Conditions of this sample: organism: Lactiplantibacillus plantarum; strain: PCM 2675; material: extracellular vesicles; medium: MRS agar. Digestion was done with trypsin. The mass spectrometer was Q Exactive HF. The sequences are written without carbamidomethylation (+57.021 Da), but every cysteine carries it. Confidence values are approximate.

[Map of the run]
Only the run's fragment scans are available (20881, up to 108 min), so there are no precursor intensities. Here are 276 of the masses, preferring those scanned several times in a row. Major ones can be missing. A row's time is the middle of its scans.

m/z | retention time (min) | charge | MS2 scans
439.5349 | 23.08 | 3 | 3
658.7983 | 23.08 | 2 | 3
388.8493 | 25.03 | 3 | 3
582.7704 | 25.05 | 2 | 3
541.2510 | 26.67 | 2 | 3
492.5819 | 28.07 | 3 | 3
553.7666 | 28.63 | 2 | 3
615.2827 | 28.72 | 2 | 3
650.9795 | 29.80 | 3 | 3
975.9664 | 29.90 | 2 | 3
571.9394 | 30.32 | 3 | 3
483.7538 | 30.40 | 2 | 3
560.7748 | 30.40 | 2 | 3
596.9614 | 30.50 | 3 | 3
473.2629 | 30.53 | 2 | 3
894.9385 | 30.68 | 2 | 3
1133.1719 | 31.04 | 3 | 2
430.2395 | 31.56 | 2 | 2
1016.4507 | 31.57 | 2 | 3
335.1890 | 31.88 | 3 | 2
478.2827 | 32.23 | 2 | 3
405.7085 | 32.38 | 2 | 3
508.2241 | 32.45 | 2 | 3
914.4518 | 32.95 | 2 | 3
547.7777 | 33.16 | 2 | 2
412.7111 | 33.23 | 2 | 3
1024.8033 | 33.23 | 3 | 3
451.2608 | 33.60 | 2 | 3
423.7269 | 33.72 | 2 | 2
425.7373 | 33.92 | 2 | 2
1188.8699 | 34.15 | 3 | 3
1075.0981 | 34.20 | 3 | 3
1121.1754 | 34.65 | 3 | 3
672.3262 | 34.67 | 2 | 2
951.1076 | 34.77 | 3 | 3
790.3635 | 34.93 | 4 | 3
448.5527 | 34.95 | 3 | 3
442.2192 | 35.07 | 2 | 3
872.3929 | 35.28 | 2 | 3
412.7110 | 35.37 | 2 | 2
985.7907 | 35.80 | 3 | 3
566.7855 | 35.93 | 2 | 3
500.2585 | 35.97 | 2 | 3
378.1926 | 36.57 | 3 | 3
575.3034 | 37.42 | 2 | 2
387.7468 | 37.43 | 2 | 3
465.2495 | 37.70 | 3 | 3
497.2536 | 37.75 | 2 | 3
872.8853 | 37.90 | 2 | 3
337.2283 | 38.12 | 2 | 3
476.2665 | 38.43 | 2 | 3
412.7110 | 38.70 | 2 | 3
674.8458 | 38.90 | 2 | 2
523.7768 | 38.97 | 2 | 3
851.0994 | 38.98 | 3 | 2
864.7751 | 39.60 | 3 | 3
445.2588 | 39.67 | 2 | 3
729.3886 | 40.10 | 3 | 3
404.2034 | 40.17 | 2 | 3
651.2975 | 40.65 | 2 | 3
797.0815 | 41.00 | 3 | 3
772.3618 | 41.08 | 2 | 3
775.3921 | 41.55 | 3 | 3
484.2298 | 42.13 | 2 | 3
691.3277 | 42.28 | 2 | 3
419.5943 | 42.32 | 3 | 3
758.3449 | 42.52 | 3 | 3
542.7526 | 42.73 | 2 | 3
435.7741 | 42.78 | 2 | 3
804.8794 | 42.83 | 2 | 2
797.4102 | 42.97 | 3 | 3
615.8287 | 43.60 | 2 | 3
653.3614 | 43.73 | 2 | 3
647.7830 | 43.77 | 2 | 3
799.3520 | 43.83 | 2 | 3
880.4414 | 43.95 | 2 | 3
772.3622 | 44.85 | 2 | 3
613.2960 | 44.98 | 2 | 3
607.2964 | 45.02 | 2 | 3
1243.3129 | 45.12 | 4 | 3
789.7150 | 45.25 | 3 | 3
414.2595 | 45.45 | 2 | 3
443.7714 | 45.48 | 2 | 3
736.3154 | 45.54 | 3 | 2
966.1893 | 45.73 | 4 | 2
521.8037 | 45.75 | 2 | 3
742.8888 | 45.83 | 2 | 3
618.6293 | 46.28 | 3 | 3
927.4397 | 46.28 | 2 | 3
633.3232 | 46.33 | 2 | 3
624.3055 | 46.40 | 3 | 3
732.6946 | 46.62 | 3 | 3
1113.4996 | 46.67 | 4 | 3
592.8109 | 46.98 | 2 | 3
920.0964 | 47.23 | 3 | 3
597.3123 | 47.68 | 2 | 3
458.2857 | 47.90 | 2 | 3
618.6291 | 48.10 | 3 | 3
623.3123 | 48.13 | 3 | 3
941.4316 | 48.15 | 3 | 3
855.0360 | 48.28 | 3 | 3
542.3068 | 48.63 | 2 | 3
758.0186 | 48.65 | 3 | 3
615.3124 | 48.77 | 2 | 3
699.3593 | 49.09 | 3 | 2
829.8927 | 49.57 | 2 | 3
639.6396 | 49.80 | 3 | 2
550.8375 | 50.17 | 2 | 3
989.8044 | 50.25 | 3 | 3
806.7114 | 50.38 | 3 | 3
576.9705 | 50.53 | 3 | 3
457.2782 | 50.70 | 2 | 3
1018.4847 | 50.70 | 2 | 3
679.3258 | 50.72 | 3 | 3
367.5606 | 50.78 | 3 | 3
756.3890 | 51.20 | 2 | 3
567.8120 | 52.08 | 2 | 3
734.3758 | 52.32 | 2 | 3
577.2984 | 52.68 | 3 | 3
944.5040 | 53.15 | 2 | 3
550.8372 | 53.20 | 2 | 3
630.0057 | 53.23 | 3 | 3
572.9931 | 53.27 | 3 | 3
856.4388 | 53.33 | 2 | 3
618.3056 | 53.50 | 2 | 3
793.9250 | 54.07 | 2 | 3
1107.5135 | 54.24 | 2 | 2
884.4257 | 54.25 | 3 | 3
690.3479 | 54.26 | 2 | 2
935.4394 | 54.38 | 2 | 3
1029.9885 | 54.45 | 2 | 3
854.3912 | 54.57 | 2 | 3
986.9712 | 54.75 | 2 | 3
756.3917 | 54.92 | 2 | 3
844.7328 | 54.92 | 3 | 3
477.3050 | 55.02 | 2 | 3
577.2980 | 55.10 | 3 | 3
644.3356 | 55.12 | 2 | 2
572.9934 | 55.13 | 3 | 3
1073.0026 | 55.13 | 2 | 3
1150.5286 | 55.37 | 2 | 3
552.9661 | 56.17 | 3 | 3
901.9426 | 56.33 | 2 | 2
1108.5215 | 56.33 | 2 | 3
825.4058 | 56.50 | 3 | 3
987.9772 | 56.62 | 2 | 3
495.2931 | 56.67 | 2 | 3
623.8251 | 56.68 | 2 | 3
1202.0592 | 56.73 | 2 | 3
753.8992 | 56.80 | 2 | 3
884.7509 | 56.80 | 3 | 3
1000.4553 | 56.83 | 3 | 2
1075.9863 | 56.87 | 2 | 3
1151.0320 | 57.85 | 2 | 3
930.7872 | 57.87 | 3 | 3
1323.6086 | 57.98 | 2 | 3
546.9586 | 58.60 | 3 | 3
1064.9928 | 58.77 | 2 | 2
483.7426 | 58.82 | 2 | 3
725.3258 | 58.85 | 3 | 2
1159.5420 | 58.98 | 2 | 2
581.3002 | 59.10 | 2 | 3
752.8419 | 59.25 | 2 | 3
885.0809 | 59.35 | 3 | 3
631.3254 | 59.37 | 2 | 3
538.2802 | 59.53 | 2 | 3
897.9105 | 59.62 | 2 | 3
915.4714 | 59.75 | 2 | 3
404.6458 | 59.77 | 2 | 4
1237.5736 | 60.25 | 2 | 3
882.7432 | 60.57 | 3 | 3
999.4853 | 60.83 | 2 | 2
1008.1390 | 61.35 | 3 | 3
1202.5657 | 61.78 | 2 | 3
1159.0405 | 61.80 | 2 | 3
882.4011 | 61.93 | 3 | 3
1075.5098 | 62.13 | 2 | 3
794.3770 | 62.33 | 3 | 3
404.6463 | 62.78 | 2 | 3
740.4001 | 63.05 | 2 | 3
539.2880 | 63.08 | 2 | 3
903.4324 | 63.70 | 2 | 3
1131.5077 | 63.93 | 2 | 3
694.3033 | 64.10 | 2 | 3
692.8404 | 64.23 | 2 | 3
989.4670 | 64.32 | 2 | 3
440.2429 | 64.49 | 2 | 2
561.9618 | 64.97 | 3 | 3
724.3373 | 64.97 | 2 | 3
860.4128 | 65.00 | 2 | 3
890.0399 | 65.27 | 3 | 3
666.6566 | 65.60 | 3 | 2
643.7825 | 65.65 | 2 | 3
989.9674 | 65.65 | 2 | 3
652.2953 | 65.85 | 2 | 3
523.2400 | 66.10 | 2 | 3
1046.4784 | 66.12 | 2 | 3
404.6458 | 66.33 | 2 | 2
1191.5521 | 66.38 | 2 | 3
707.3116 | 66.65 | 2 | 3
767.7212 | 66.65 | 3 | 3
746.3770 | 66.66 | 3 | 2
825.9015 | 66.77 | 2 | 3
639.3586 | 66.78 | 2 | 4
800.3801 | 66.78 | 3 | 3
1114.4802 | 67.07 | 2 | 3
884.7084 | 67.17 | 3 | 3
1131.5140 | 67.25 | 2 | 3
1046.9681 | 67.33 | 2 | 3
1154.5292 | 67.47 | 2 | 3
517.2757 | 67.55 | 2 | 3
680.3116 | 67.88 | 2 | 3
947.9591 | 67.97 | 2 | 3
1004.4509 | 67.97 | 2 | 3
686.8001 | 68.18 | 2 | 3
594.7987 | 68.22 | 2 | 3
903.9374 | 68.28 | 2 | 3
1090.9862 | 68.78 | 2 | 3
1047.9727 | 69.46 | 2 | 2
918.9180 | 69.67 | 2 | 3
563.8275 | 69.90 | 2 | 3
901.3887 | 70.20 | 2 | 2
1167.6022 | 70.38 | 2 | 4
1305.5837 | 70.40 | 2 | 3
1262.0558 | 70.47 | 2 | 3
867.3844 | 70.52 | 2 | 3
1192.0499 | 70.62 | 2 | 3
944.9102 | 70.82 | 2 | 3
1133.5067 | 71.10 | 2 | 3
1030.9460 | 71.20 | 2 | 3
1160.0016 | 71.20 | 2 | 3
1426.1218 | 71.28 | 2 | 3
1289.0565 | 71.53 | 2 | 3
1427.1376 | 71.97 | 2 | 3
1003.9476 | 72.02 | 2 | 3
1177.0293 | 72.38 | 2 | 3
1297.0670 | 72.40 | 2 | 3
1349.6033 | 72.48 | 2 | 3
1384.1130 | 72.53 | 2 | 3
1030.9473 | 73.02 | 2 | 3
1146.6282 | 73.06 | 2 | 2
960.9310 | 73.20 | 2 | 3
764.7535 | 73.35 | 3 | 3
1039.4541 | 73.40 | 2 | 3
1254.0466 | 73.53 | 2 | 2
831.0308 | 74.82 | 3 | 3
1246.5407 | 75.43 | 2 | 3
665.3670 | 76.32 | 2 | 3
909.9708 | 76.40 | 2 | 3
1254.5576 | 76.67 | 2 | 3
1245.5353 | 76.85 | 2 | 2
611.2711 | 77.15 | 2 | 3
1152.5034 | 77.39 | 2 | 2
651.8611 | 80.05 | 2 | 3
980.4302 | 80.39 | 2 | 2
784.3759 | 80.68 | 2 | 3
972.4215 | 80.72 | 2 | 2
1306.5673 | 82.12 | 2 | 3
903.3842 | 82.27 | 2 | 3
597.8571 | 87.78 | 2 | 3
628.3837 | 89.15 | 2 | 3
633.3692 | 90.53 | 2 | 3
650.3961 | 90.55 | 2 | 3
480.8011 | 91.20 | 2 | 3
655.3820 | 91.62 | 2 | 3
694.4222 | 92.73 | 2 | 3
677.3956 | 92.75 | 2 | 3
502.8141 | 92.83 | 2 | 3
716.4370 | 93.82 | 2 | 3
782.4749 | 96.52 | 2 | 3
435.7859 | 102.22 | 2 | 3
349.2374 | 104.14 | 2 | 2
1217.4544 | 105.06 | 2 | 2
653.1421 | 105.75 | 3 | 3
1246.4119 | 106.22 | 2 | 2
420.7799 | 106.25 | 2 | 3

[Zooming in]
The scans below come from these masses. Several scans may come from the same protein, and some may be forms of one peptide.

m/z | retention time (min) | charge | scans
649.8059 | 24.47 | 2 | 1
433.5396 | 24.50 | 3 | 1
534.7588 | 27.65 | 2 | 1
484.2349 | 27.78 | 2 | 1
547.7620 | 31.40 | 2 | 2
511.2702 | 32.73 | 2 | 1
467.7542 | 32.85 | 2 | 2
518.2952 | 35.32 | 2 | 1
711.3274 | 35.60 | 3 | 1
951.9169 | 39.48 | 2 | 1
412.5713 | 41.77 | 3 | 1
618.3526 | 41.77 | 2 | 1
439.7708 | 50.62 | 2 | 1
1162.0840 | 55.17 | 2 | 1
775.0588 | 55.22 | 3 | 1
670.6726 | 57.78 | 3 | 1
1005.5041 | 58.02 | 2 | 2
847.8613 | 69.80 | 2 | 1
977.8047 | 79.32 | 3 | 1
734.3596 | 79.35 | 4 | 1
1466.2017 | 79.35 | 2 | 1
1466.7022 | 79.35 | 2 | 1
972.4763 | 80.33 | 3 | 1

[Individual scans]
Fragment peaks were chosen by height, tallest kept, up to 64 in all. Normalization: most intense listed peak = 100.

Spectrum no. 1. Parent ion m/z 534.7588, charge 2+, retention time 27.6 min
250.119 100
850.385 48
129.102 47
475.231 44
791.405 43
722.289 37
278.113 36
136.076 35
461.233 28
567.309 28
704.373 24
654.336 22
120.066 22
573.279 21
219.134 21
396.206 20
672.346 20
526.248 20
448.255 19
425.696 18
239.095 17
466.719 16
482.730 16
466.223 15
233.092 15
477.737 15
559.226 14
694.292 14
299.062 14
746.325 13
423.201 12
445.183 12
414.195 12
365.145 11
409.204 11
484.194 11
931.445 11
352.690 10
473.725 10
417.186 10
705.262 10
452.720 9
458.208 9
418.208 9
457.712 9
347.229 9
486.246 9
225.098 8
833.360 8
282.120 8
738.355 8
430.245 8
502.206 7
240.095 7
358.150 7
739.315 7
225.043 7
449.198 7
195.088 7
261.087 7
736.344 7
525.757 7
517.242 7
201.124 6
Possible peptides:
1. NYSHGYKVT | confident
Protein: FMN-binding protein (JH395_10780, A0A0G9FFT9, Lactiplantibacillus plantarum)
What each peak is: 250.119 = a2; 850.385 = b7; 475.231 = b8²⁺; 791.405 = y7; 722.289 = b6; 278.113 = b2; 136.076 = immonium Y; 567.309 = y5; 704.373 = y6; 120.066 = y1; 219.134 = y2; 396.206 = y7²⁺; 526.248 = parent-NH3²⁺; 448.255 = GYKV internal; 425.696 = b7²⁺; 466.719 = b8-NH3²⁺; 466.223 = b8-H2O²⁺; 477.737 = y8²⁺; 559.226 = b5; 694.292 = a6; 445.183 = YSHG internal; 365.145 = b3; 484.194 = b4-H2O; 931.445 = b8-H2O; 352.690 = y6²⁺; 417.186 = b7-NH3²⁺; 705.262 = b6-NH3; 347.229 = y3; 486.246 = HGYK internal; 225.098 = SH internal; 833.360 = b7-NH3; 282.120 = SHG internal; 502.206 = b4; 358.150 = HGY internal; 195.088 = HG internal; 261.087 = b2-NH3; 525.757 = parent-H2O²⁺; 201.124 = y2-H2O

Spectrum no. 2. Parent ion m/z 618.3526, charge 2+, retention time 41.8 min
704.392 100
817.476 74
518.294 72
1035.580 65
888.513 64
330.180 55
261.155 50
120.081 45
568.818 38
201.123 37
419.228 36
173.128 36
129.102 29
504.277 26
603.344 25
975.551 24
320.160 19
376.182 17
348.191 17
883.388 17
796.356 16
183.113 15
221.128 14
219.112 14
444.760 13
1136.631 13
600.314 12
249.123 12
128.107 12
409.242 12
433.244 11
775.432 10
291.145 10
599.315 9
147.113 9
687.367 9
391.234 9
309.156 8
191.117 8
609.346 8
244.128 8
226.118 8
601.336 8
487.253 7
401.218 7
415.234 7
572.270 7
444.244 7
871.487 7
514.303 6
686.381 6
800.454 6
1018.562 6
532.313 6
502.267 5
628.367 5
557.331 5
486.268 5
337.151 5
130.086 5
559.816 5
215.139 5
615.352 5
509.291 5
Possible peptides:
1. VTFAITVKDNK | confident
Protein: FMN-binding protein (JH395_10780, A0A0G9FFT9, Lactiplantibacillus plantarum)
What each peak is: 704.392 = y6; 817.476 = y7; 518.294 = y9²⁺; 1035.580 = y9; 888.513 = y8; 330.180 = b3-H2O; 261.155 = y2; 120.081 = immonium F; 568.818 = y10²⁺; 201.123 = b2; 419.228 = b4; 173.128 = a2; 129.102 = y1-H2O; 504.277 = y4; 603.344 = y5; 975.551 = b9; 320.160 = TFA internal; 376.182 = y3; 348.191 = b3; 183.113 = b2-H2O; 221.128 = TF-CO internal; 219.112 = FA internal; 444.760 = y8²⁺; 1136.631 = y10; 249.123 = TF internal; 409.242 = y7²⁺; 433.244 = TFAI internal; 147.113 = y1; 687.367 = y6-NH3; 391.234 = a4; 191.117 = FA-CO internal; 609.346 = parent-H2O²⁺; 244.128 = y2-NH3; 487.253 = y4-NH3; 401.218 = b4-H2O; 444.244 = TVKD internal; 871.487 = y8-NH3; 514.303 = b5-H2O; 686.381 = y6-H2O; 800.454 = y7-NH3; 1018.562 = y9-NH3; 532.313 = b5; 486.268 = y4-H2O; 130.086 = y1-NH3; 559.816 = y10-H2O²⁺; 215.139 = IT internal; 615.352 = b6-H2O; 509.291 = y9-H2O²⁺

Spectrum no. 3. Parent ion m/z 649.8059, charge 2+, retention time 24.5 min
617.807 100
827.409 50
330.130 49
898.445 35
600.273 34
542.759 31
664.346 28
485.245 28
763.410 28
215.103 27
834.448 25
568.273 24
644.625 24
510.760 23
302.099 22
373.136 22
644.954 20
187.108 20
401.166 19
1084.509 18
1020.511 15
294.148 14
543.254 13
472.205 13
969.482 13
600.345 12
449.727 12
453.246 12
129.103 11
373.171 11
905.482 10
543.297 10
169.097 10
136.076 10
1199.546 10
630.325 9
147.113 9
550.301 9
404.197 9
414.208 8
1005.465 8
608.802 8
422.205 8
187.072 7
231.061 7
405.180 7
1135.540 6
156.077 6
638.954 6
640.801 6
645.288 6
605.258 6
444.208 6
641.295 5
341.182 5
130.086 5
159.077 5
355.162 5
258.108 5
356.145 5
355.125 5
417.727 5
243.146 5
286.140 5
Possible peptides:
1. VDDAAYNKQM(ox)K | confident
Protein: FMN-binding protein (JH395_10780, A0A0G9FFT9, Lactiplantibacillus plantarum)
What each peak is: 617.807 = parent-CH4SO²⁺; 827.409 = y6; 330.130 = b3; 898.445 = y7; 600.273 = y10²⁺; 542.759 = y9²⁺; 664.346 = y5; 485.245 = y8²⁺; 763.410 = y6-CH4SO; 215.103 = b2; 834.448 = y7-CH4SO; 568.273 = y10-CH4SO²⁺; 510.760 = y9-CH4SO²⁺; 302.099 = DDA internal; 373.136 = DDAA internal; 187.108 = a2; 401.166 = b4; 1084.509 = y9; 1020.511 = y9-CH4SO; 294.148 = y2; 472.205 = b5; 969.482 = y8; 600.345 = y5-CH4SO; 449.727 = y7²⁺; 453.246 = y8-CH4SO²⁺; 129.103 = y1-H2O; 373.171 = a4; 905.482 = y8-CH4SO; 136.076 = immonium Y; 1199.546 = y10; 147.113 = y1; 550.301 = y4; 404.197 = y3-H2O; 414.208 = y6²⁺; 1005.465 = b9; 422.205 = y3; 187.072 = DA internal; 231.061 = DD internal; 405.180 = y3-NH3; 1135.540 = y10-CH4SO; 640.801 = parent-H2O²⁺; 444.208 = a5; 641.295 = parent-NH3²⁺; 130.086 = y1-NH3; 159.077 = DA-CO internal; 258.108 = DAA internal; 417.727 = y7-CH4SO²⁺; 243.146 = NK internal

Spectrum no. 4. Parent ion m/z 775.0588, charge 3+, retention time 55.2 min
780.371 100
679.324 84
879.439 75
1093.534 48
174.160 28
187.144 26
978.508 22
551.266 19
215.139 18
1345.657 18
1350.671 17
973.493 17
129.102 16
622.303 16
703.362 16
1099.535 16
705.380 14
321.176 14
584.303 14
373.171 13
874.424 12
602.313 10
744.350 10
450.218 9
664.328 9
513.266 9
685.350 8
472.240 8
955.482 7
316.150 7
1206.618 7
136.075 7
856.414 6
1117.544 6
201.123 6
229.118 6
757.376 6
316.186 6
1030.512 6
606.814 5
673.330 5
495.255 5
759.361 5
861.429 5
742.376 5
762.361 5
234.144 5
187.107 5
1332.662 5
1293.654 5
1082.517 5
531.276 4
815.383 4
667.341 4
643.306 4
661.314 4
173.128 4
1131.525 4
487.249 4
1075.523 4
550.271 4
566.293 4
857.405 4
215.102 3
Possible peptides:
1. TLTGSAATGNVGSIDVVTGATESSK | confident
Protein: FMN-binding protein (JH395_10780, A0A0G9FFT9, Lactiplantibacillus plantarum)
What each peak is: 780.371 = y8; 679.324 = y7; 879.439 = y9; 1093.534 = y11; 187.144 = a2; 978.508 = y10; 551.266 = y5; 215.139 = b2; 1345.657 = b15; 1350.671 = y14; 973.493 = b11; 129.102 = y1-H2O; 622.303 = y6; 703.362 = b8; 1099.535 = b13-H2O; 321.176 = y3; 584.303 = b7-H2O; 373.171 = GSID internal; 874.424 = b10; 602.313 = b7; 450.218 = y4; 513.266 = b6-H2O; 685.350 = b8-H2O; 955.482 = b11-H2O; 316.150 = SID internal; 1206.618 = y12; 856.414 = b10-H2O; 1117.544 = b13; 201.123 = SI internal; 229.118 = ID internal; 316.186 = b3; 1030.512 = b12; 861.429 = y18²⁺; 742.376 = b9-H2O; 762.361 = y8-H2O; 234.144 = y2; 187.107 = DV-CO internal; 1332.662 = y14-H2O; 1293.654 = y13; 531.276 = b6; 661.314 = y7-H2O; 173.128 = SI-CO internal; 1075.523 = y11-H2O; 857.405 = b10-NH3; 215.102 = DV internal

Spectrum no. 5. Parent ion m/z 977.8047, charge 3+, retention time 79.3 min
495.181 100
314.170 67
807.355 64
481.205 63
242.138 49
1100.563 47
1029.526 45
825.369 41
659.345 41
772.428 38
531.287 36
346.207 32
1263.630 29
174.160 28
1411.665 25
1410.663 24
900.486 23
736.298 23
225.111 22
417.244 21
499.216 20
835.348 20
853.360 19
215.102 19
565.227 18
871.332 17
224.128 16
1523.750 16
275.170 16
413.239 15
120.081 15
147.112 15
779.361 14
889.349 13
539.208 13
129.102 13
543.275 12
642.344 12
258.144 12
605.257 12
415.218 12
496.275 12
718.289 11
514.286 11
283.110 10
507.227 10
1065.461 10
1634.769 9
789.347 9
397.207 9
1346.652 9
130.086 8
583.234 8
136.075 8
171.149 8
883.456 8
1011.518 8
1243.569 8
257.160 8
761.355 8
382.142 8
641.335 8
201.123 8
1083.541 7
Possible peptides:
1. VDVVTGATESSNTFIM(ox)YAEQLQNAAQK | confident
Protein: FMN-binding protein (JH395_10780, A0A0G9FFT9, Lactiplantibacillus plantarum)
What each peak is: 314.170 = b3; 1100.563 = y10; 1029.526 = y9; 659.345 = y6; 772.428 = y7; 531.287 = y5; 346.207 = y3; 1263.630 = y11; 1411.665 = y12 iso1; 1410.663 = y12; 900.486 = y8; 417.244 = y4; 215.102 = b2; 1523.750 = y13; 275.170 = y2; 413.239 = b4; 120.081 = immonium F; 147.112 = y1; 129.102 = y1-H2O; 642.344 = b7; 258.144 = y2-NH3; 415.218 = DVVT internal; 496.275 = b5-H2O; 514.286 = b5; 130.086 = y1-NH3; 136.075 = immonium Y; 883.456 = y8-NH3; 1011.518 = y9-H2O; 1243.569 = b13-H2O; 257.160 = y2-H2O; 382.142 = M(ox)YA internal; 201.123 = VT internal; 1083.541 = y10-NH3

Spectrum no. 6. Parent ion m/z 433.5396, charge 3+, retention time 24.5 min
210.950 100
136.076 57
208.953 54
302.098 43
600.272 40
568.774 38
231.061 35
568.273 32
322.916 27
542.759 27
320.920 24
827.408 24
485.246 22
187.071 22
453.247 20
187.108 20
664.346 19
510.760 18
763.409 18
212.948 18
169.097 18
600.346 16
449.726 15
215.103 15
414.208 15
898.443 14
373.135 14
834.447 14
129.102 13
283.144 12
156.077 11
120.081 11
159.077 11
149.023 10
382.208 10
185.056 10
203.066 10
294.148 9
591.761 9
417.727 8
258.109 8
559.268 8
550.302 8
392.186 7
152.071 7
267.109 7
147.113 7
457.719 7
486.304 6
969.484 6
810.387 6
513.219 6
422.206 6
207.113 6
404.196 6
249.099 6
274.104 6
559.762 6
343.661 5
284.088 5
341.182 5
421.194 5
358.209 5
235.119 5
The same neutral mass as scan 3, in a different charge state and at about the same time. The peaks in common include scan 3's y6, y6²⁺, y7, y7²⁺, y8, y8²⁺, y9²⁺ and y10²⁺.
Possible peptides:
1. VDDAAYNKQM(ox)K | confident
Protein: FMN-binding protein (JH395_10780, A0A0G9FFT9, Lactiplantibacillus plantarum)
What each peak is: 136.076 = immonium Y; 302.098 = DDA internal; 600.272 = y10²⁺; 568.774 = y10-CH4SO²⁺ iso1; 568.273 = y10-CH4SO²⁺; 542.759 = y9²⁺; 827.408 = y6; 485.246 = y8²⁺; 453.247 = y8-CH4SO²⁺; 187.108 = a2; 664.346 = y5; 510.760 = y9-CH4SO²⁺; 763.409 = y6-CH4SO; 600.346 = y5-CH4SO; 449.726 = y7²⁺; 215.103 = b2; 414.208 = y6²⁺; 898.443 = y7; 373.135 = DDAA internal; 834.447 = y7-CH4SO; 129.102 = y1-H2O; 382.208 = y6-CH4SO²⁺; 294.148 = y2; 591.761 = y10-NH3²⁺; 417.727 = y7-CH4SO²⁺; 258.109 = DAA internal; 550.302 = y4; 147.113 = y1; 486.304 = y4-CH4SO; 969.484 = y8; 810.387 = y6-NH3; 422.206 = y3; 404.196 = y3-H2O; 358.209 = y3-CH4SO

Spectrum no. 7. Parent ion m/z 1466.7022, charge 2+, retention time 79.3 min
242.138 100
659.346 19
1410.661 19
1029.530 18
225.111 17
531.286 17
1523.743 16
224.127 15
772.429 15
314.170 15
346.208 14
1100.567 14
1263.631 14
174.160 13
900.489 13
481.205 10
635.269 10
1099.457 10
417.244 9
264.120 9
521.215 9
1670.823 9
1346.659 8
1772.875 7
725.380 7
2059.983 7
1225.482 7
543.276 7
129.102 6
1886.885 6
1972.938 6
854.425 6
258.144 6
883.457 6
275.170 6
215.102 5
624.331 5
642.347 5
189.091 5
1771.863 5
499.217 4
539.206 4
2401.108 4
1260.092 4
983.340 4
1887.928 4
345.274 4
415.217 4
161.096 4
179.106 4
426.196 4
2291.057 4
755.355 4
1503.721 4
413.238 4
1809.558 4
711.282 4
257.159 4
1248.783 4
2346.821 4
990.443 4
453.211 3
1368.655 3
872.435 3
Possible peptides:
1. VDVVTGATESSNTFIM(ox)YAEQLQNAAQK via the M+1 peak | fairly confident
Protein: FMN-binding protein (JH395_10780, A0A0G9FFT9, Lactiplantibacillus plantarum)
What each peak is: 659.346 = y6; 1410.661 = y12; 1029.530 = y9; 531.286 = y5; 1523.743 = y13; 772.429 = y7; 314.170 = b3; 346.208 = y3; 1100.567 = y10; 1263.631 = y11; 900.489 = y8; 417.244 = y4; 1670.823 = y14; 1346.659 = y12-CH4SO; 1772.875 = y15 iso1; 725.380 = b8-H2O; 2059.983 = y18; 129.102 = y1-H2O; 1972.938 = y17; 854.425 = b9-H2O; 258.144 = y2-NH3; 883.457 = y8-NH3; 275.170 = y2; 215.102 = b2; 624.331 = b7-H2O; 642.347 = b7; 1771.863 = y15; 2401.108 = b22; 1260.092 = y23²⁺; 415.217 = DVVT internal; 1503.721 = b15-H2O; 413.238 = b4; 257.159 = y2-H2O; 872.435 = b9

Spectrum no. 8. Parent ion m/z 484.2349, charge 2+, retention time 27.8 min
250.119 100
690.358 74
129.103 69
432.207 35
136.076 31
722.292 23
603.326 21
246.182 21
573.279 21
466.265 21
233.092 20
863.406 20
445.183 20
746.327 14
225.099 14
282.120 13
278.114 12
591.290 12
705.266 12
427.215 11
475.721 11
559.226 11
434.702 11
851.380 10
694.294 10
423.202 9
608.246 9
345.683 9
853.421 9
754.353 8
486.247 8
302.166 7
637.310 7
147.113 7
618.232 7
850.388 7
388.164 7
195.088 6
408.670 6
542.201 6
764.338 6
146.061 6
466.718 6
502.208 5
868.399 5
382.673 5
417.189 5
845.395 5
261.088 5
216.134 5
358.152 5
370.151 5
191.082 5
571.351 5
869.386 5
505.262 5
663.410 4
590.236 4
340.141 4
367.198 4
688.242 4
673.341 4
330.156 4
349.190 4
Against scan 1, the neutral mass is about 101.05 Da lighter. The peaks in common include that scan's b2, b4, b5, b6 and b7. Moved by the same mass, divided by the ion's charge: scan 1's y3 to 246.182 (y2 here), y5 to 466.265 (y4 here), y6 to 603.326 (y5 here), y6²⁺ to 302.166 (y5²⁺ here), y7 to 690.358 (y6 here).
Possible peptides:
1. NYSHGYKV | confident
Protein: FMN-binding protein (JH395_10780, A0A0G9FFT9, Lactiplantibacillus plantarum)
What each peak is: 250.119 = a2; 690.358 = y6; 136.076 = immonium Y; 722.292 = b6; 603.326 = y5; 246.182 = y2; 466.265 = y4; 445.183 = YSHG internal; 225.099 = SH internal; 282.120 = SHG internal; 278.114 = b2; 705.266 = b6-NH3; 427.215 = y7²⁺; 475.721 = parent-NH3²⁺; 559.226 = b5; 694.294 = a6; 345.683 = y6²⁺; 853.421 = y7; 486.247 = HGYK internal; 302.166 = y5²⁺; 850.388 = b7; 388.164 = YSH internal; 195.088 = HG internal; 542.201 = b5-NH3; 502.208 = b4; 261.088 = b2-NH3; 358.152 = HGY internal; 370.151 = YSH-H2O internal; 349.190 = GYK internal

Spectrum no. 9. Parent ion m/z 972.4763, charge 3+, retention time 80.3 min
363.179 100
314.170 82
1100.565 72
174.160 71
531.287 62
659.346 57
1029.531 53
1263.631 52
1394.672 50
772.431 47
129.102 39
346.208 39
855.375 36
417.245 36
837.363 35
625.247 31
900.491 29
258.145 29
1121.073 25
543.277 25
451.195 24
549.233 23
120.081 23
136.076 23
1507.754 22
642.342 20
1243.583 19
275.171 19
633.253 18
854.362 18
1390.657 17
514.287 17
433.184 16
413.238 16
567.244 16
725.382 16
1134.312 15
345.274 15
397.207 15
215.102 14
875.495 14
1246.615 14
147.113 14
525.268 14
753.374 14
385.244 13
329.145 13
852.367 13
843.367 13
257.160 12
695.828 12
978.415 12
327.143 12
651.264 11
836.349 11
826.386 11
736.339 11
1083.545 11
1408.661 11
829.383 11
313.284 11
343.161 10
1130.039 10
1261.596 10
Against scan 5, the neutral mass is about 15.99 Da lighter. Recurring here: that scan's y4, y5, y6, y7, y8, y9, y10 and y11. Shifted by that mass: that scan's y12 to 1394.672, y13 to 1507.754.
Possible peptides:
1. VDVVTGATESSNTFIMYAEQLQNAAQK | confident
Protein: FMN-binding protein (JH395_10780, A0A0G9FFT9, Lactiplantibacillus plantarum)
What each peak is: 314.170 = b3; 1100.565 = y10; 531.287 = y5; 659.346 = y6; 1029.531 = y9; 1263.631 = y11; 1394.672 = y12; 772.431 = y7; 129.102 = y1-H2O; 346.208 = y3; 417.245 = y4; 900.491 = y8; 258.145 = y2-NH3; 120.081 = immonium F; 136.076 = immonium Y; 1507.754 = y13; 642.342 = b7; 1243.583 = b13-H2O; 275.171 = y2; 1390.657 = b14-H2O; 514.287 = b5; 413.238 = b4; 725.382 = b8-H2O; 215.102 = b2; 1246.615 = y11-NH3; 147.113 = y1; 385.244 = a4; 329.145 = AEQ internal; 257.160 = y2-H2O; 1083.545 = y10-NH3; 1408.661 = b14; 1261.596 = b13

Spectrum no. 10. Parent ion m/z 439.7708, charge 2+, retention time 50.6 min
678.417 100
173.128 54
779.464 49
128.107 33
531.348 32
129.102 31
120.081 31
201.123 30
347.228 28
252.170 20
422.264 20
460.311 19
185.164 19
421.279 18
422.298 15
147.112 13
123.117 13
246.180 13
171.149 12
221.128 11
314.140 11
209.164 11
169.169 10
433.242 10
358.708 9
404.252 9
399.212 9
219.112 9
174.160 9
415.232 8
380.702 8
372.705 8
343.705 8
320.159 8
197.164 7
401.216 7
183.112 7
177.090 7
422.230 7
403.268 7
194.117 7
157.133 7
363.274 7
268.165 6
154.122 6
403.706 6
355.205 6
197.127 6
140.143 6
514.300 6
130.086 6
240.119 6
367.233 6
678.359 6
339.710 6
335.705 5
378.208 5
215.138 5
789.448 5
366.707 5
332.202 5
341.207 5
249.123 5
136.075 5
Relative to scan 2, the neutral mass is about 357.16 Da lighter. The peaks in common include scan 2's b2 and y1. Shifted by that mass: scan 2's y5 to 246.180 (y2 here), y6 to 347.228 (y3 here), y7 to 460.311 (y4 here), y8 to 531.348 (y5 here), y9 to 678.417 (y6 here).
Possible peptides:
1. VTFAITVK | confident
Protein: FMN-binding protein (JH395_10780, A0A0G9FFT9, Lactiplantibacillus plantarum)
What each peak is: 678.417 = y6; 173.128 = a2; 779.464 = y7; 531.348 = y5; 129.102 = y1-H2O; 120.081 = immonium F; 201.123 = b2; 347.228 = y3; 460.311 = y4; 147.112 = y1; 246.180 = y2; 221.128 = TF-CO internal; 433.242 = TFAI internal; 219.112 = FA internal; 320.159 = TFA internal; 401.216 = b4-H2O; 183.112 = b2-H2O; 197.127 = IT-H2O internal; 514.300 = b5-H2O; 130.086 = y1-NH3; 339.710 = y6²⁺; 215.138 = IT internal; 249.123 = TF internal

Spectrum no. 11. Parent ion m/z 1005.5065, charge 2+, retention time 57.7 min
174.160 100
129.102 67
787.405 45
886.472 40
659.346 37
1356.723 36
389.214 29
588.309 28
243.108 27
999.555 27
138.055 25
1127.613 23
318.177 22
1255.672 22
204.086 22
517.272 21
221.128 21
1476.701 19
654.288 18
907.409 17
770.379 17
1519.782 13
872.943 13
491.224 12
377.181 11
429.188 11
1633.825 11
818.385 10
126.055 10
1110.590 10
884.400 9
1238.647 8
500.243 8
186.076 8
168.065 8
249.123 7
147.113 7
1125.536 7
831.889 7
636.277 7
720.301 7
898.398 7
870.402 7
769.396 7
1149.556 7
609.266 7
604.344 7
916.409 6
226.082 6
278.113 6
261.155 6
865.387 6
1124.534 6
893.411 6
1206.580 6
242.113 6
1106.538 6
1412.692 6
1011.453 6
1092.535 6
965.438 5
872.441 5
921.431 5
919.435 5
Possible peptides:
1. TFQNYTQQLVQAAQAGNK | confident
Protein: FMN-binding protein (JH395_10780, A0A0G9FFT9, Lactiplantibacillus plantarum)
What each peak is: 129.102 = y1-H2O; 787.405 = y8; 886.472 = y9; 659.346 = y7; 1356.723 = y13; 389.214 = y4; 588.309 = y6; 243.108 = QN internal; 999.555 = y10; 1127.613 = y11; 318.177 = y3; 1255.672 = y12; 517.272 = y5; 221.128 = a2; 1476.701 = b13-NH3; 654.288 = b5; 770.379 = y8-NH3; 1519.782 = y14; 491.224 = b4; 377.181 = b3; 1633.825 = y15; 1110.590 = y11-NH3; 1238.647 = y12-NH3; 500.243 = y5-NH3; 249.123 = b2; 147.113 = y1; 1125.536 = b9 iso1; 636.277 = b5-H2O; 278.113 = NY internal; 261.155 = y2; 865.387 = b7-H2O; 1124.534 = b9; 1206.580 = b10-NH3; 1011.453 = b8; 872.441 = y16-H2O²⁺

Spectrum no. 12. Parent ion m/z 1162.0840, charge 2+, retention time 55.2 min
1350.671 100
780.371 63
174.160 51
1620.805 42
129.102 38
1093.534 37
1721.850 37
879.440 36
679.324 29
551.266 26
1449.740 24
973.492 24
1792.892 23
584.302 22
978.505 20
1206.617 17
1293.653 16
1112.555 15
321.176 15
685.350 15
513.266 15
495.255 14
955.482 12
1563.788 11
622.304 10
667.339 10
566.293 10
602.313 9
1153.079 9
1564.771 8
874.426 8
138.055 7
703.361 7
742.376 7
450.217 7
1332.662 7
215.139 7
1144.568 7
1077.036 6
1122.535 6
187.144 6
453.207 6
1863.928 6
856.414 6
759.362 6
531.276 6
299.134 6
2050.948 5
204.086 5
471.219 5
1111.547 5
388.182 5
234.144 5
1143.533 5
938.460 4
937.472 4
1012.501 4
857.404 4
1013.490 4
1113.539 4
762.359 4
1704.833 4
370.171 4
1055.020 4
Same neutral mass as scan 4, at another charge and at about the same time. Recurring here: that scan's y7, y8, y9, y10, y11, y12, y13 and y14.
Possible peptides:
1. TLTGSAATGNVGSIDVVTGATESSK | confident
Protein: FMN-binding protein (JH395_10780, A0A0G9FFT9, Lactiplantibacillus plantarum)
What each peak is: 1350.671 = y14; 780.371 = y8; 1620.805 = y17; 129.102 = y1-H2O; 1093.534 = y11; 1721.850 = y18; 879.440 = y9; 679.324 = y7; 551.266 = y5; 1449.740 = y15; 973.492 = b11; 1792.892 = y19; 584.302 = b7-H2O; 978.505 = y10; 1206.617 = y12; 1293.653 = y13; 321.176 = y3; 685.350 = b8-H2O; 513.266 = b6-H2O; 955.482 = b11-H2O; 1563.788 = y16; 622.304 = y6; 602.313 = b7; 1153.079 = parent-H2O²⁺; 874.426 = b10; 703.361 = b8; 742.376 = b9-H2O; 450.217 = y4; 1332.662 = y14-H2O; 215.139 = b2; 187.144 = a2; 1863.928 = y20; 856.414 = b10-H2O; 531.276 = b6; 234.144 = y2; 1012.501 = b12-H2O; 857.404 = b10-NH3; 1013.490 = b12-NH3; 762.359 = y8-H2O; 1704.833 = y18-NH3; 1055.020 = y23²⁺

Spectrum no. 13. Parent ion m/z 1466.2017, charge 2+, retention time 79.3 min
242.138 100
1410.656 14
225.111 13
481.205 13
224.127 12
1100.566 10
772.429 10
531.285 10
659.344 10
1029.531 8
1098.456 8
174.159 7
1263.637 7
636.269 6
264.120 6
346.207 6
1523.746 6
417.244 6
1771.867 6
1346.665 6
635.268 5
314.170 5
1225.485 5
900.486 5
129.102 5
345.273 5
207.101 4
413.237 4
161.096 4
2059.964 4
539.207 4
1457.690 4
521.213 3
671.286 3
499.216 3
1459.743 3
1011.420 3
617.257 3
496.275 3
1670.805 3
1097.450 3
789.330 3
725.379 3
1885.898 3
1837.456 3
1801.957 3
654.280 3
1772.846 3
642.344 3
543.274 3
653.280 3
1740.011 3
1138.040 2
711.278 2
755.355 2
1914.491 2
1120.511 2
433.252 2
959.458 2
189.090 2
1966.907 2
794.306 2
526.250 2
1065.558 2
Same neutral mass as scan 5, at another charge and at about the same time. The peaks in common include that scan's y6, y7, y8, y9, y10, y11, y12 and y13.
Possible peptides:
1. VDVVTGATESSNTFIM(ox)YAEQLQNAAQK | confident
Protein: FMN-binding protein (JH395_10780, A0A0G9FFT9, Lactiplantibacillus plantarum)
What each peak is: 1410.656 = y12; 1100.566 = y10; 772.429 = y7; 531.285 = y5; 659.344 = y6; 1029.531 = y9; 1263.637 = y11; 346.207 = y3; 1523.746 = y13; 417.244 = y4; 1771.867 = y15; 1346.665 = y12-CH4SO; 314.170 = b3; 900.486 = y8; 129.102 = y1-H2O; 413.237 = b4; 2059.964 = y18; 1457.690 = parent-NH3²⁺; 1459.743 = y13-CH4SO; 496.275 = b5-H2O; 1670.805 = y14; 725.379 = b8-H2O; 1885.898 = y16; 642.344 = b7; 959.458 = b10

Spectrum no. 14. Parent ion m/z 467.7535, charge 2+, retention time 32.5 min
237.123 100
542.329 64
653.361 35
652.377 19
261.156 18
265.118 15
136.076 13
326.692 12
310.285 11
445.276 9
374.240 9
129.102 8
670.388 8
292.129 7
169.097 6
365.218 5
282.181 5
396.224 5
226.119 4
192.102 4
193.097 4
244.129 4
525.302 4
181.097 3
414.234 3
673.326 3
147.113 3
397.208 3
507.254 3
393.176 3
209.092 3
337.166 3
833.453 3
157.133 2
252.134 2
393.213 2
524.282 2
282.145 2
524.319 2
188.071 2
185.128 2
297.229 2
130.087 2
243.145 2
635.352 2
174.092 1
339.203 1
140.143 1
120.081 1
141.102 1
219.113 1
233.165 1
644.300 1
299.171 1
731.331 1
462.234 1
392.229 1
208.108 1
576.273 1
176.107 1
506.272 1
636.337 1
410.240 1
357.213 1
Possible peptides:
1. TYQPALNK | confident
Protein: FMN-binding protein (JH395_10780, A0A0G9FFT9, Lactiplantibacillus plantarum)
What each peak is: 237.123 = a2; 542.329 = y5; 653.361 = y6-NH3; 261.156 = y2; 265.118 = b2; 136.076 = immonium Y; 445.276 = y4; 374.240 = y3; 129.102 = y1-H2O; 670.388 = y6; 292.129 = YQ internal; 169.097 = PA internal; 282.181 = PAL internal; 396.224 = PALN internal; 226.119 = QP internal; 244.129 = y2-NH3; 525.302 = y5-NH3; 147.113 = y1; 393.176 = b3; 833.453 = y7; 157.133 = AL-CO internal; 185.128 = AL internal; 130.087 = y1-NH3; 243.145 = y2-H2O; 141.102 = PA-CO internal; 299.171 = ALN internal; 410.240 = QPAL internal; 357.213 = y3-NH3

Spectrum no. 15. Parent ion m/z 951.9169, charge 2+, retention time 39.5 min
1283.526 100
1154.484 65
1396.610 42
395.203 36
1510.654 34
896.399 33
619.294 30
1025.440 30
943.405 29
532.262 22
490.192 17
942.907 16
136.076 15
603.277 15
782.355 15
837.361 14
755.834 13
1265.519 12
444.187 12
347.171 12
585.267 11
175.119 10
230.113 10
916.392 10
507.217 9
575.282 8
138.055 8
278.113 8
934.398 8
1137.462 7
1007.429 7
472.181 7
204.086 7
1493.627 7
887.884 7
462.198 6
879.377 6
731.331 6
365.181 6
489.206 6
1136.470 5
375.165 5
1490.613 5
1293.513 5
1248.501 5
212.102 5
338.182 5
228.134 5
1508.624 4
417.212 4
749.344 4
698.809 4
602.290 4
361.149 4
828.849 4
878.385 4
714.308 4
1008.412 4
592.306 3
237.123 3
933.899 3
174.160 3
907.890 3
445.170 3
Possible peptides:
1. AGTYNLEEENYSHGYR | confident
Protein: FMN-binding protein (JH395_10780, A0A0G9FFT9, Lactiplantibacillus plantarum)
What each peak is: 1283.526 = y10; 1154.484 = y9; 1396.610 = y11; 395.203 = y3; 1510.654 = y12; 896.399 = y7; 619.294 = y5; 1025.440 = y8; 943.405 = parent-NH3²⁺; 532.262 = y4; 490.192 = b5-NH3; 942.907 = parent-H2O²⁺; 136.076 = immonium Y; 603.277 = b6-NH3; 782.355 = y6; 837.361 = y13²⁺; 755.834 = y12²⁺; 1265.519 = y10-H2O; 175.119 = y1; 230.113 = b3; 916.392 = y15²⁺; 507.217 = b5; 278.113 = YN internal; 1137.462 = y9-NH3; 1007.429 = b9; 1493.627 = y12-NH3; 887.884 = y14²⁺; 879.377 = y7-NH3; 731.331 = b7-H2O; 489.206 = b5-H2O; 1136.470 = y9-H2O; 375.165 = b4-H2O; 1490.613 = b13-H2O; 212.102 = b3-H2O; 338.182 = y2; 228.134 = NL internal; 1508.624 = b13; 749.344 = b7; 698.809 = y11²⁺; 602.290 = b6-H2O; 828.849 = y13-NH3²⁺; 878.385 = b8; 1008.412 = y8-NH3; 907.890 = y15-NH3²⁺

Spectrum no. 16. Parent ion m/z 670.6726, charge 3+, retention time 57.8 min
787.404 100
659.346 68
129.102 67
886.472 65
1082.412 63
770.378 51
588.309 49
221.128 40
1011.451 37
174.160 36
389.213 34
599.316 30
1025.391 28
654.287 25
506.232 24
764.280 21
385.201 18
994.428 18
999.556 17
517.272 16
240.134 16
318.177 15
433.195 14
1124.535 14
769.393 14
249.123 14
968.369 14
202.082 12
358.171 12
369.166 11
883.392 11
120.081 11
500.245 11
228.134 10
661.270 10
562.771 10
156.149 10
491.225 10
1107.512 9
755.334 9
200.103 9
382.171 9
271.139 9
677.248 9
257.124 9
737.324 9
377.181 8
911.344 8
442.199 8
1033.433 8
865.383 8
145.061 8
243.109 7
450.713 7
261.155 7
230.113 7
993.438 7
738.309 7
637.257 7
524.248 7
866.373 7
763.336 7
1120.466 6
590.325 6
Same neutral mass as scan 11, at another charge and at about the same time. The peaks in common include that scan's y3, y4, y5, y6, y7, y8, y9 and y10.
Possible peptides:
1. TFQNYTQQLVQAAQAGNK | confident
Protein: FMN-binding protein (JH395_10780, A0A0G9FFT9, Lactiplantibacillus plantarum)
What each peak is: 787.404 = y8; 659.346 = y7; 129.102 = y1-H2O; 886.472 = y9; 770.378 = y8-NH3; 588.309 = y6; 221.128 = a2; 1011.451 = b8; 389.213 = y4; 654.287 = b5; 994.428 = b8-NH3; 999.556 = y10; 517.272 = y5; 318.177 = y3; 1124.535 = b9; 249.123 = b2; 358.171 = TQQ internal; 883.392 = b7; 120.081 = immonium F; 500.245 = y5-NH3; 228.134 = VQ internal; 491.225 = b4; 1107.512 = b9-NH3; 755.334 = b6; 200.103 = QA internal; 271.139 = QAA internal; 257.124 = QQ internal; 737.324 = b6-H2O; 377.181 = b3; 865.383 = b7-H2O; 243.109 = QN internal; 261.155 = y2; 230.113 = TQ internal; 993.438 = b8-H2O; 738.309 = b6-NH3; 637.257 = b5-NH3; 866.373 = b7-NH3

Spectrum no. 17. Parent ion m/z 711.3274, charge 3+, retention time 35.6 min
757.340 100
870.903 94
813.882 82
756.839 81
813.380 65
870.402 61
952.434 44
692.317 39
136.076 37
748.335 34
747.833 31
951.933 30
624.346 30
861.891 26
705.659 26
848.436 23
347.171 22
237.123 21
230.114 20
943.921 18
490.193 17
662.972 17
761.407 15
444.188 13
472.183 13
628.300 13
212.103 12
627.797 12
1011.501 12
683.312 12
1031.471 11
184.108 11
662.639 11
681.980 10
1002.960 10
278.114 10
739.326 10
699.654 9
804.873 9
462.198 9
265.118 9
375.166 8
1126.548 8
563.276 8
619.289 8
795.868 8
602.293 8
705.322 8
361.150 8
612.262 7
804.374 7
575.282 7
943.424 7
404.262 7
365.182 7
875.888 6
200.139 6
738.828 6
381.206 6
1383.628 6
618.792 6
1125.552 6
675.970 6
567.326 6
Relative to scan 15, the neutral mass is about 229.14 Da heavier. The peaks in common include that scan's b3. Moved by the same mass: that scan's y1 to 404.262 (y3 here), y2 to 567.326 (y4 here), y3 to 624.346 (y5 here), y4 to 761.407 (y6 here), y5 to 848.436 (y7 here).
Possible peptides:
1. AGTYNLEEENYSHGYRTK | confident
Protein: FMN-binding protein (JH395_10780, A0A0G9FFT9, Lactiplantibacillus plantarum)
What each peak is: 757.340 = y12²⁺ iso1; 870.903 = y14²⁺ iso1; 813.882 = y13²⁺ iso1; 756.839 = y12²⁺; 813.380 = y13²⁺; 870.402 = y14²⁺; 952.434 = y15²⁺ iso1; 692.317 = y11²⁺; 136.076 = immonium Y; 748.335 = y12-H2O²⁺ iso1; 747.833 = y12-H2O²⁺; 951.933 = y15²⁺; 624.346 = y5; 861.891 = y14-NH3²⁺; 848.436 = y7; 237.123 = TY-CO internal; 230.114 = b3; 490.193 = b5-NH3; 761.407 = y6; 628.300 = y10²⁺ iso1; 212.103 = b3-H2O; 627.797 = y10²⁺; 1011.501 = y8; 683.312 = y11-H2O²⁺; 278.114 = YN internal; 804.873 = y13-NH3²⁺; 265.118 = TY internal; 375.166 = b4-H2O; 1126.548 = y9 iso1; 563.276 = y9²⁺; 619.289 = y10-NH3²⁺; 602.293 = b6-H2O; 705.322 = parent-H2O³⁺; 804.374 = y13-H2O²⁺; 943.424 = y15-NH3²⁺; 404.262 = y3; 381.206 = y6²⁺; 1383.628 = y11; 618.792 = y10-H2O²⁺; 1125.552 = y9; 567.326 = y4

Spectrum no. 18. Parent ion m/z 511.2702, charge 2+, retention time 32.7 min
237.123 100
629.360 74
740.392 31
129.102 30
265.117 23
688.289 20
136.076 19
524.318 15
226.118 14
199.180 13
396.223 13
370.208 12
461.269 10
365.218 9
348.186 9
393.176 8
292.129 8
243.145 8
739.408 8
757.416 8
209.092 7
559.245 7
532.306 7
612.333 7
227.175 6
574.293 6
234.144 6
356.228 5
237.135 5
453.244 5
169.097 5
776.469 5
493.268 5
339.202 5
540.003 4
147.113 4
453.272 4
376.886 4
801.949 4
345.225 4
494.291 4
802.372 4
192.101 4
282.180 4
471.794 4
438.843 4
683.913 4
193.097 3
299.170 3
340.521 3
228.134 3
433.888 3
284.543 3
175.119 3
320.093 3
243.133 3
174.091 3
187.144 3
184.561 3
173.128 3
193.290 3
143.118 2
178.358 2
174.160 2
Compared with scan 14, the neutral mass is about 87.03 Da heavier. The peaks in common include scan 14's b2 and b3. Shifted by that mass: scan 14's y1 to 234.144 (y2 here), y2 to 348.186 (y3 here), y3 to 461.269 (y4 here), y4 to 532.306 (y5 here), y5 to 629.360 (y6 here).
Possible peptides:
1. TYQPALNKS | confident
Protein: FMN-binding protein (JH395_10780, A0A0G9FFT9, Lactiplantibacillus plantarum)
What each peak is: 237.123 = a2; 629.360 = y6; 740.392 = y7-NH3; 265.117 = b2; 136.076 = immonium Y; 524.318 = PALNK internal; 226.118 = QP internal; 396.223 = PALN internal; 370.208 = y7-H2O²⁺; 461.269 = y4; 348.186 = y3; 393.176 = b3; 292.129 = YQ internal; 243.145 = NK internal; 739.408 = y7-H2O; 757.416 = y7; 532.306 = y5; 612.333 = y6-NH3; 234.144 = y2; 356.228 = LNK internal; 169.097 = PA internal; 282.180 = PAL internal; 299.170 = ALN internal; 228.134 = LN internal

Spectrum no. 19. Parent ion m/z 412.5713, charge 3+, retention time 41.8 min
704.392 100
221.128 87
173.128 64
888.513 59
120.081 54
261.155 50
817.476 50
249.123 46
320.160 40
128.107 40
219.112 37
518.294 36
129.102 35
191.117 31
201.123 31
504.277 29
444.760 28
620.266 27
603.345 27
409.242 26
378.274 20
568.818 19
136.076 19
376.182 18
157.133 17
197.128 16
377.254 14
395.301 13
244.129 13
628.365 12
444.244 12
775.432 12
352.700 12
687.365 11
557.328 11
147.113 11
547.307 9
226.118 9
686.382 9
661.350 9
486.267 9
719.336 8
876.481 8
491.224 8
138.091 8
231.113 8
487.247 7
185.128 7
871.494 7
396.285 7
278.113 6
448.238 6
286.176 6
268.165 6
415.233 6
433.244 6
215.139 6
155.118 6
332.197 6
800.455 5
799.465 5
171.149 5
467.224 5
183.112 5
Same neutral mass as scan 2, in a different charge state and at about the same time. Shared peaks include scan 2's y5, y6, y7, y7²⁺, y8, y8²⁺, y9²⁺ and y10²⁺.
Possible peptides:
1. VTFAITVKDNK | confident
Protein: FMN-binding protein (JH395_10780, A0A0G9FFT9, Lactiplantibacillus plantarum)
What each peak is: 704.392 = y6; 221.128 = TF-CO internal; 173.128 = a2; 888.513 = y8; 120.081 = immonium F; 261.155 = y2; 817.476 = y7; 249.123 = TF internal; 320.160 = TFA internal; 219.112 = FA internal; 518.294 = y9²⁺; 129.102 = y1-H2O; 191.117 = FA-CO internal; 201.123 = b2; 504.277 = y4; 444.760 = y8²⁺; 603.345 = y5; 409.242 = y7²⁺; 568.818 = y10²⁺; 376.182 = y3; 157.133 = AI-CO internal; 197.128 = IT-H2O internal; 244.129 = y2-NH3; 444.244 = TVKD internal; 352.700 = y6²⁺; 687.365 = y6-NH3; 147.113 = y1; 686.382 = y6-H2O; 486.267 = y4-H2O; 231.113 = TF-H2O internal; 487.247 = y4-NH3; 185.128 = AI internal; 871.494 = y8-NH3; 286.176 = AIT internal; 268.165 = AIT-H2O internal; 433.244 = TFAI internal; 215.139 = IT internal; 332.197 = FAI internal; 800.455 = y7-NH3; 799.465 = y7-H2O; 183.112 = b2-H2O

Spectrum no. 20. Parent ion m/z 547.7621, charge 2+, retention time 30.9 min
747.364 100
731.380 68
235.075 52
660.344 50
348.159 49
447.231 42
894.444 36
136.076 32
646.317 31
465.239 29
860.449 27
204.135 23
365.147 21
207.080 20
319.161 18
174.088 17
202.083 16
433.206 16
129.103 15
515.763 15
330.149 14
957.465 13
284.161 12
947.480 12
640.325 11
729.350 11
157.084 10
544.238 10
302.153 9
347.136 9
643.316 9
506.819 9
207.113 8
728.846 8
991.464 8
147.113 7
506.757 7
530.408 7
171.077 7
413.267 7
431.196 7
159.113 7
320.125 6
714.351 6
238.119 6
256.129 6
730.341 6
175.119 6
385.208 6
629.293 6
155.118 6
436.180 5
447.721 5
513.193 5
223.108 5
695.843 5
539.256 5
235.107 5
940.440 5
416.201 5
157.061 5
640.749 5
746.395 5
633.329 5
Possible peptides:
1. M(ox)SITVNNN(deam)GK | confident
Protein: FMN-binding protein (JH395_10780, A0A0G9FFT9, Lactiplantibacillus plantarum)
What each peak is: 747.364 = y7; 235.075 = b2; 348.159 = b3; 646.317 = y6; 465.239 = y9-H2O²⁺; 860.449 = y8; 204.135 = y2; 207.080 = a2; 319.161 = y3; 433.206 = y4; 129.103 = y1-H2O; 515.763 = parent-CH4SO²⁺; 330.149 = b3-H2O; 284.161 = b3-CH4SO; 947.480 = y9; 729.350 = y7-H2O; 147.113 = y1; 171.077 = b2-CH4SO; 431.196 = b4-H2O; 730.341 = y7-NH3; 385.208 = b4-CH4SO; 629.293 = y6-NH3

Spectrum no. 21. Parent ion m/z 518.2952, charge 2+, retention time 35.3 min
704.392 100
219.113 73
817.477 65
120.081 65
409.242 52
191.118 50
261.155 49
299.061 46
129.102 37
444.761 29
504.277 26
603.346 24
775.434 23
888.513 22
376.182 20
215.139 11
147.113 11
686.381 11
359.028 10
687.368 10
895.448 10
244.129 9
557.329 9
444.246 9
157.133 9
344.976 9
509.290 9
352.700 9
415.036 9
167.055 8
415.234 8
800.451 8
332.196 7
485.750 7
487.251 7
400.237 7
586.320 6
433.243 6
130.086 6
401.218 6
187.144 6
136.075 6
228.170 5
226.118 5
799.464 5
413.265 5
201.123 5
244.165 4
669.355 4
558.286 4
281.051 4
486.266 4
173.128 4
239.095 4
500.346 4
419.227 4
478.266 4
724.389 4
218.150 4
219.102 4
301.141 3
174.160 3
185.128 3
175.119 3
Compared with scan 2, this peptide measures about 200.11 Da lighter. Recurring here: that scan's y3, y4, y5, y6, y7, y7²⁺, y8 and y8²⁺. Moved by the same mass: that scan's b4 to 219.113 (b2 here), b5 to 332.196 (b3 here), b9 to 775.434 (b7 here).
Possible peptides:
1. FAITVKDNK | confident
Protein: FMN-binding protein (JH395_10780, A0A0G9FFT9, Lactiplantibacillus plantarum)
What each peak is: 704.392 = y6; 219.113 = b2; 817.477 = y7; 120.081 = immonium F; 409.242 = y7²⁺; 191.118 = a2; 261.155 = y2; 129.102 = y1-H2O; 444.761 = y8²⁺; 504.277 = y4; 603.346 = y5; 775.434 = b7; 888.513 = y8; 376.182 = y3; 215.139 = IT internal; 147.113 = y1; 686.381 = y6-H2O; 687.368 = y6-NH3; 244.129 = y2-NH3; 444.246 = TVKD internal; 157.133 = AI-CO internal; 509.290 = parent-H2O²⁺; 352.700 = y6²⁺; 415.234 = b4-H2O; 800.451 = y7-NH3; 332.196 = b3; 487.251 = y4-NH3; 400.237 = y7-H2O²⁺; 586.320 = y5-NH3; 433.243 = b4; 130.086 = y1-NH3; 187.144 = IT-CO internal; 228.170 = VK internal; 799.464 = y7-H2O; 201.123 = TV internal; 486.266 = y4-H2O; 173.128 = TV-CO internal; 185.128 = AI internal

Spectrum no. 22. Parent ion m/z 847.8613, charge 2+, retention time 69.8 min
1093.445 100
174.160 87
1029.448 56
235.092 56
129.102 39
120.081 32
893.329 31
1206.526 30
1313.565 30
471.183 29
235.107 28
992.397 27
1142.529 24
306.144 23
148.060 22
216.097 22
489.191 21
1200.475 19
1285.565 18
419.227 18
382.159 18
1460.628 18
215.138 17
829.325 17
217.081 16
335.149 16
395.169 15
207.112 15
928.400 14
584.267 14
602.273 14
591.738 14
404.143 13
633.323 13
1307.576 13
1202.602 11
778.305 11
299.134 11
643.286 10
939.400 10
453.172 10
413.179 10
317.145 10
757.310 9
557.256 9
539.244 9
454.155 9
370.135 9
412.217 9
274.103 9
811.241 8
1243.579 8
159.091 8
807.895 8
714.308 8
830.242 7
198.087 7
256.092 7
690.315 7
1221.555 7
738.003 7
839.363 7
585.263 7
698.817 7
Possible peptides:
1. GDTNTITVDNM(ox)IFSE with a sodium ion in place of a proton (+21.982 Da) (unlocalised) | fairly confident
Protein: FMN-binding protein (JH395_10780, A0A0G9FFT9, Lactiplantibacillus plantarum)
What each peak is: 1093.445 = y9; 1029.448 = y9-CH4SO; 235.092 = y2; 120.081 = immonium F; 893.329 = y7; 1206.526 = y10; 1313.565 = b12; 471.183 = b5-H2O; 235.107 = FS internal; 992.397 = y8; 1142.529 = y10-CH4SO; 148.060 = y1; 216.097 = TN internal; 489.191 = b5; 1200.475 = b11; 1285.565 = a12; 382.159 = y3; 1460.628 = b13; 215.138 = TI internal; 829.325 = y7-CH4SO; 217.081 = y2-H2O; 207.112 = FS-CO internal; 928.400 = y8-CH4SO; 584.267 = b6-H2O; 602.273 = b6; 1307.576 = y11; 299.134 = TNT-H2O internal; 939.400 = b9; 317.145 = TNT internal; 370.135 = b4-H2O; 274.103 = b3; 1243.579 = y11-CH4SO; 198.087 = TN-H2O internal; 256.092 = b3-H2O

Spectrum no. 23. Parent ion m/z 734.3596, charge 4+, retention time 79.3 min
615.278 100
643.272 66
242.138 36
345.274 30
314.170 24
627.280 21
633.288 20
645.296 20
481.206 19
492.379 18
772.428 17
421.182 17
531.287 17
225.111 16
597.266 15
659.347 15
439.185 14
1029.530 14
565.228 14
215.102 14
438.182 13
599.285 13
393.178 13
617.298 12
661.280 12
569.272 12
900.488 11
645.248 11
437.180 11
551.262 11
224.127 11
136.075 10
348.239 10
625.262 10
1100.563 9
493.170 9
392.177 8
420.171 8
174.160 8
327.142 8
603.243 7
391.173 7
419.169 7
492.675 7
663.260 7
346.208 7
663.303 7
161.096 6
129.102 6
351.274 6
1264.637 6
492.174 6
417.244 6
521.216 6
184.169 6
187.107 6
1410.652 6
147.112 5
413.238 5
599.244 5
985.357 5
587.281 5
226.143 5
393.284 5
Possible peptides:
1. VDVVTGATESSNTFIM(ox)YAEQLQNAAQK via the M+3 peak | confident
Protein: FMN-binding protein (JH395_10780, A0A0G9FFT9, Lactiplantibacillus plantarum)
What each peak is: 314.170 = b3; 772.428 = y7; 531.287 = y5; 659.347 = y6; 1029.530 = y9; 215.102 = b2; 900.488 = y8; 136.075 = immonium Y; 1100.563 = y10; 346.208 = y3; 129.102 = y1-H2O; 417.244 = y4; 187.107 = a2; 1410.652 = y12; 147.112 = y1; 413.238 = b4

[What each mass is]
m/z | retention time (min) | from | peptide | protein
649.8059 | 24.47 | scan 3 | VDDAAYNKQM(ox)K | FMN-binding protein (A0A0G9FFT9)
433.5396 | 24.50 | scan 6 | VDDAAYNKQM(ox)K | FMN-binding protein (A0A0G9FFT9)
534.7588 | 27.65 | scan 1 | NYSHGYKVT | FMN-binding protein (A0A0G9FFT9)
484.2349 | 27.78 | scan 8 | NYSHGYKV | FMN-binding protein (A0A0G9FFT9)
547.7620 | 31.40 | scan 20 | M(ox)SITVNNN(deam)GK | FMN-binding protein (A0A0G9FFT9)
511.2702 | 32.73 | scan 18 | TYQPALNKS | FMN-binding protein (A0A0G9FFT9)
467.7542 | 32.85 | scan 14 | TYQPALNK | FMN-binding protein (A0A0G9FFT9)
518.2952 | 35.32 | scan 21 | FAITVKDNK | FMN-binding protein (A0A0G9FFT9)
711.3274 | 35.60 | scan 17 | AGTYNLEEENYSHGYRTK | FMN-binding protein (A0A0G9FFT9)
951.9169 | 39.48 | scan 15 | AGTYNLEEENYSHGYR | FMN-binding protein (A0A0G9FFT9)
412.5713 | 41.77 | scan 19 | VTFAITVKDNK | FMN-binding protein (A0A0G9FFT9)
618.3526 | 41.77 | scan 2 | VTFAITVKDNK | FMN-binding protein (A0A0G9FFT9)
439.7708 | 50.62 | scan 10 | VTFAITVK | FMN-binding protein (A0A0G9FFT9)
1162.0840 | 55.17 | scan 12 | TLTGSAATGNVGSIDVVTGATESSK | FMN-binding protein (A0A0G9FFT9)
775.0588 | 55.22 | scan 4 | TLTGSAATGNVGSIDVVTGATESSK | FMN-binding protein (A0A0G9FFT9)
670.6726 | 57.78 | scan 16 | TFQNYTQQLVQAAQAGNK | FMN-binding protein (A0A0G9FFT9)
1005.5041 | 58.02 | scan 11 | TFQNYTQQLVQAAQAGNK | FMN-binding protein (A0A0G9FFT9)
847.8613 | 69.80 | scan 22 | GDTNTITVDNM(ox)IFSE with a sodium ion in place of a proton (+21.982 Da) (unlocalised) | FMN-binding protein (A0A0G9FFT9)
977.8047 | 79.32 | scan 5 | VDVVTGATESSNTFIM(ox)YAEQLQNAAQK | FMN-binding protein (A0A0G9FFT9)
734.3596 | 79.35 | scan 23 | VDVVTGATESSNTFIM(ox)YAEQLQNAAQK via the M+3 peak | FMN-binding protein (A0A0G9FFT9)
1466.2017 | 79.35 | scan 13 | VDVVTGATESSNTFIM(ox)YAEQLQNAAQK | FMN-binding protein (A0A0G9FFT9)
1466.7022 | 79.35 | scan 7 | VDVVTGATESSNTFIM(ox)YAEQLQNAAQK via the M+1 peak | FMN-binding protein (A0A0G9FFT9)
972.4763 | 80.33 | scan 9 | VDVVTGATESSNTFIMYAEQLQNAAQK | FMN-binding protein (A0A0G9FFT9)

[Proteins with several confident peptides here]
- Scans 1, 2, 3, 4, 5, 6, 7, 8, 9, 10, 11, 12, 13, 14, 15, 16, 17, 18, 19, 20, 21, 22 and 23: 15 peptides of FMN-binding protein (JH395_10780, A0A0G9FFT9, Lactiplantibacillus plantarum). These scans cover residues 61-88, 132-174, 196-213, 230-240, 249-257 and 267-308 of its 308 residues.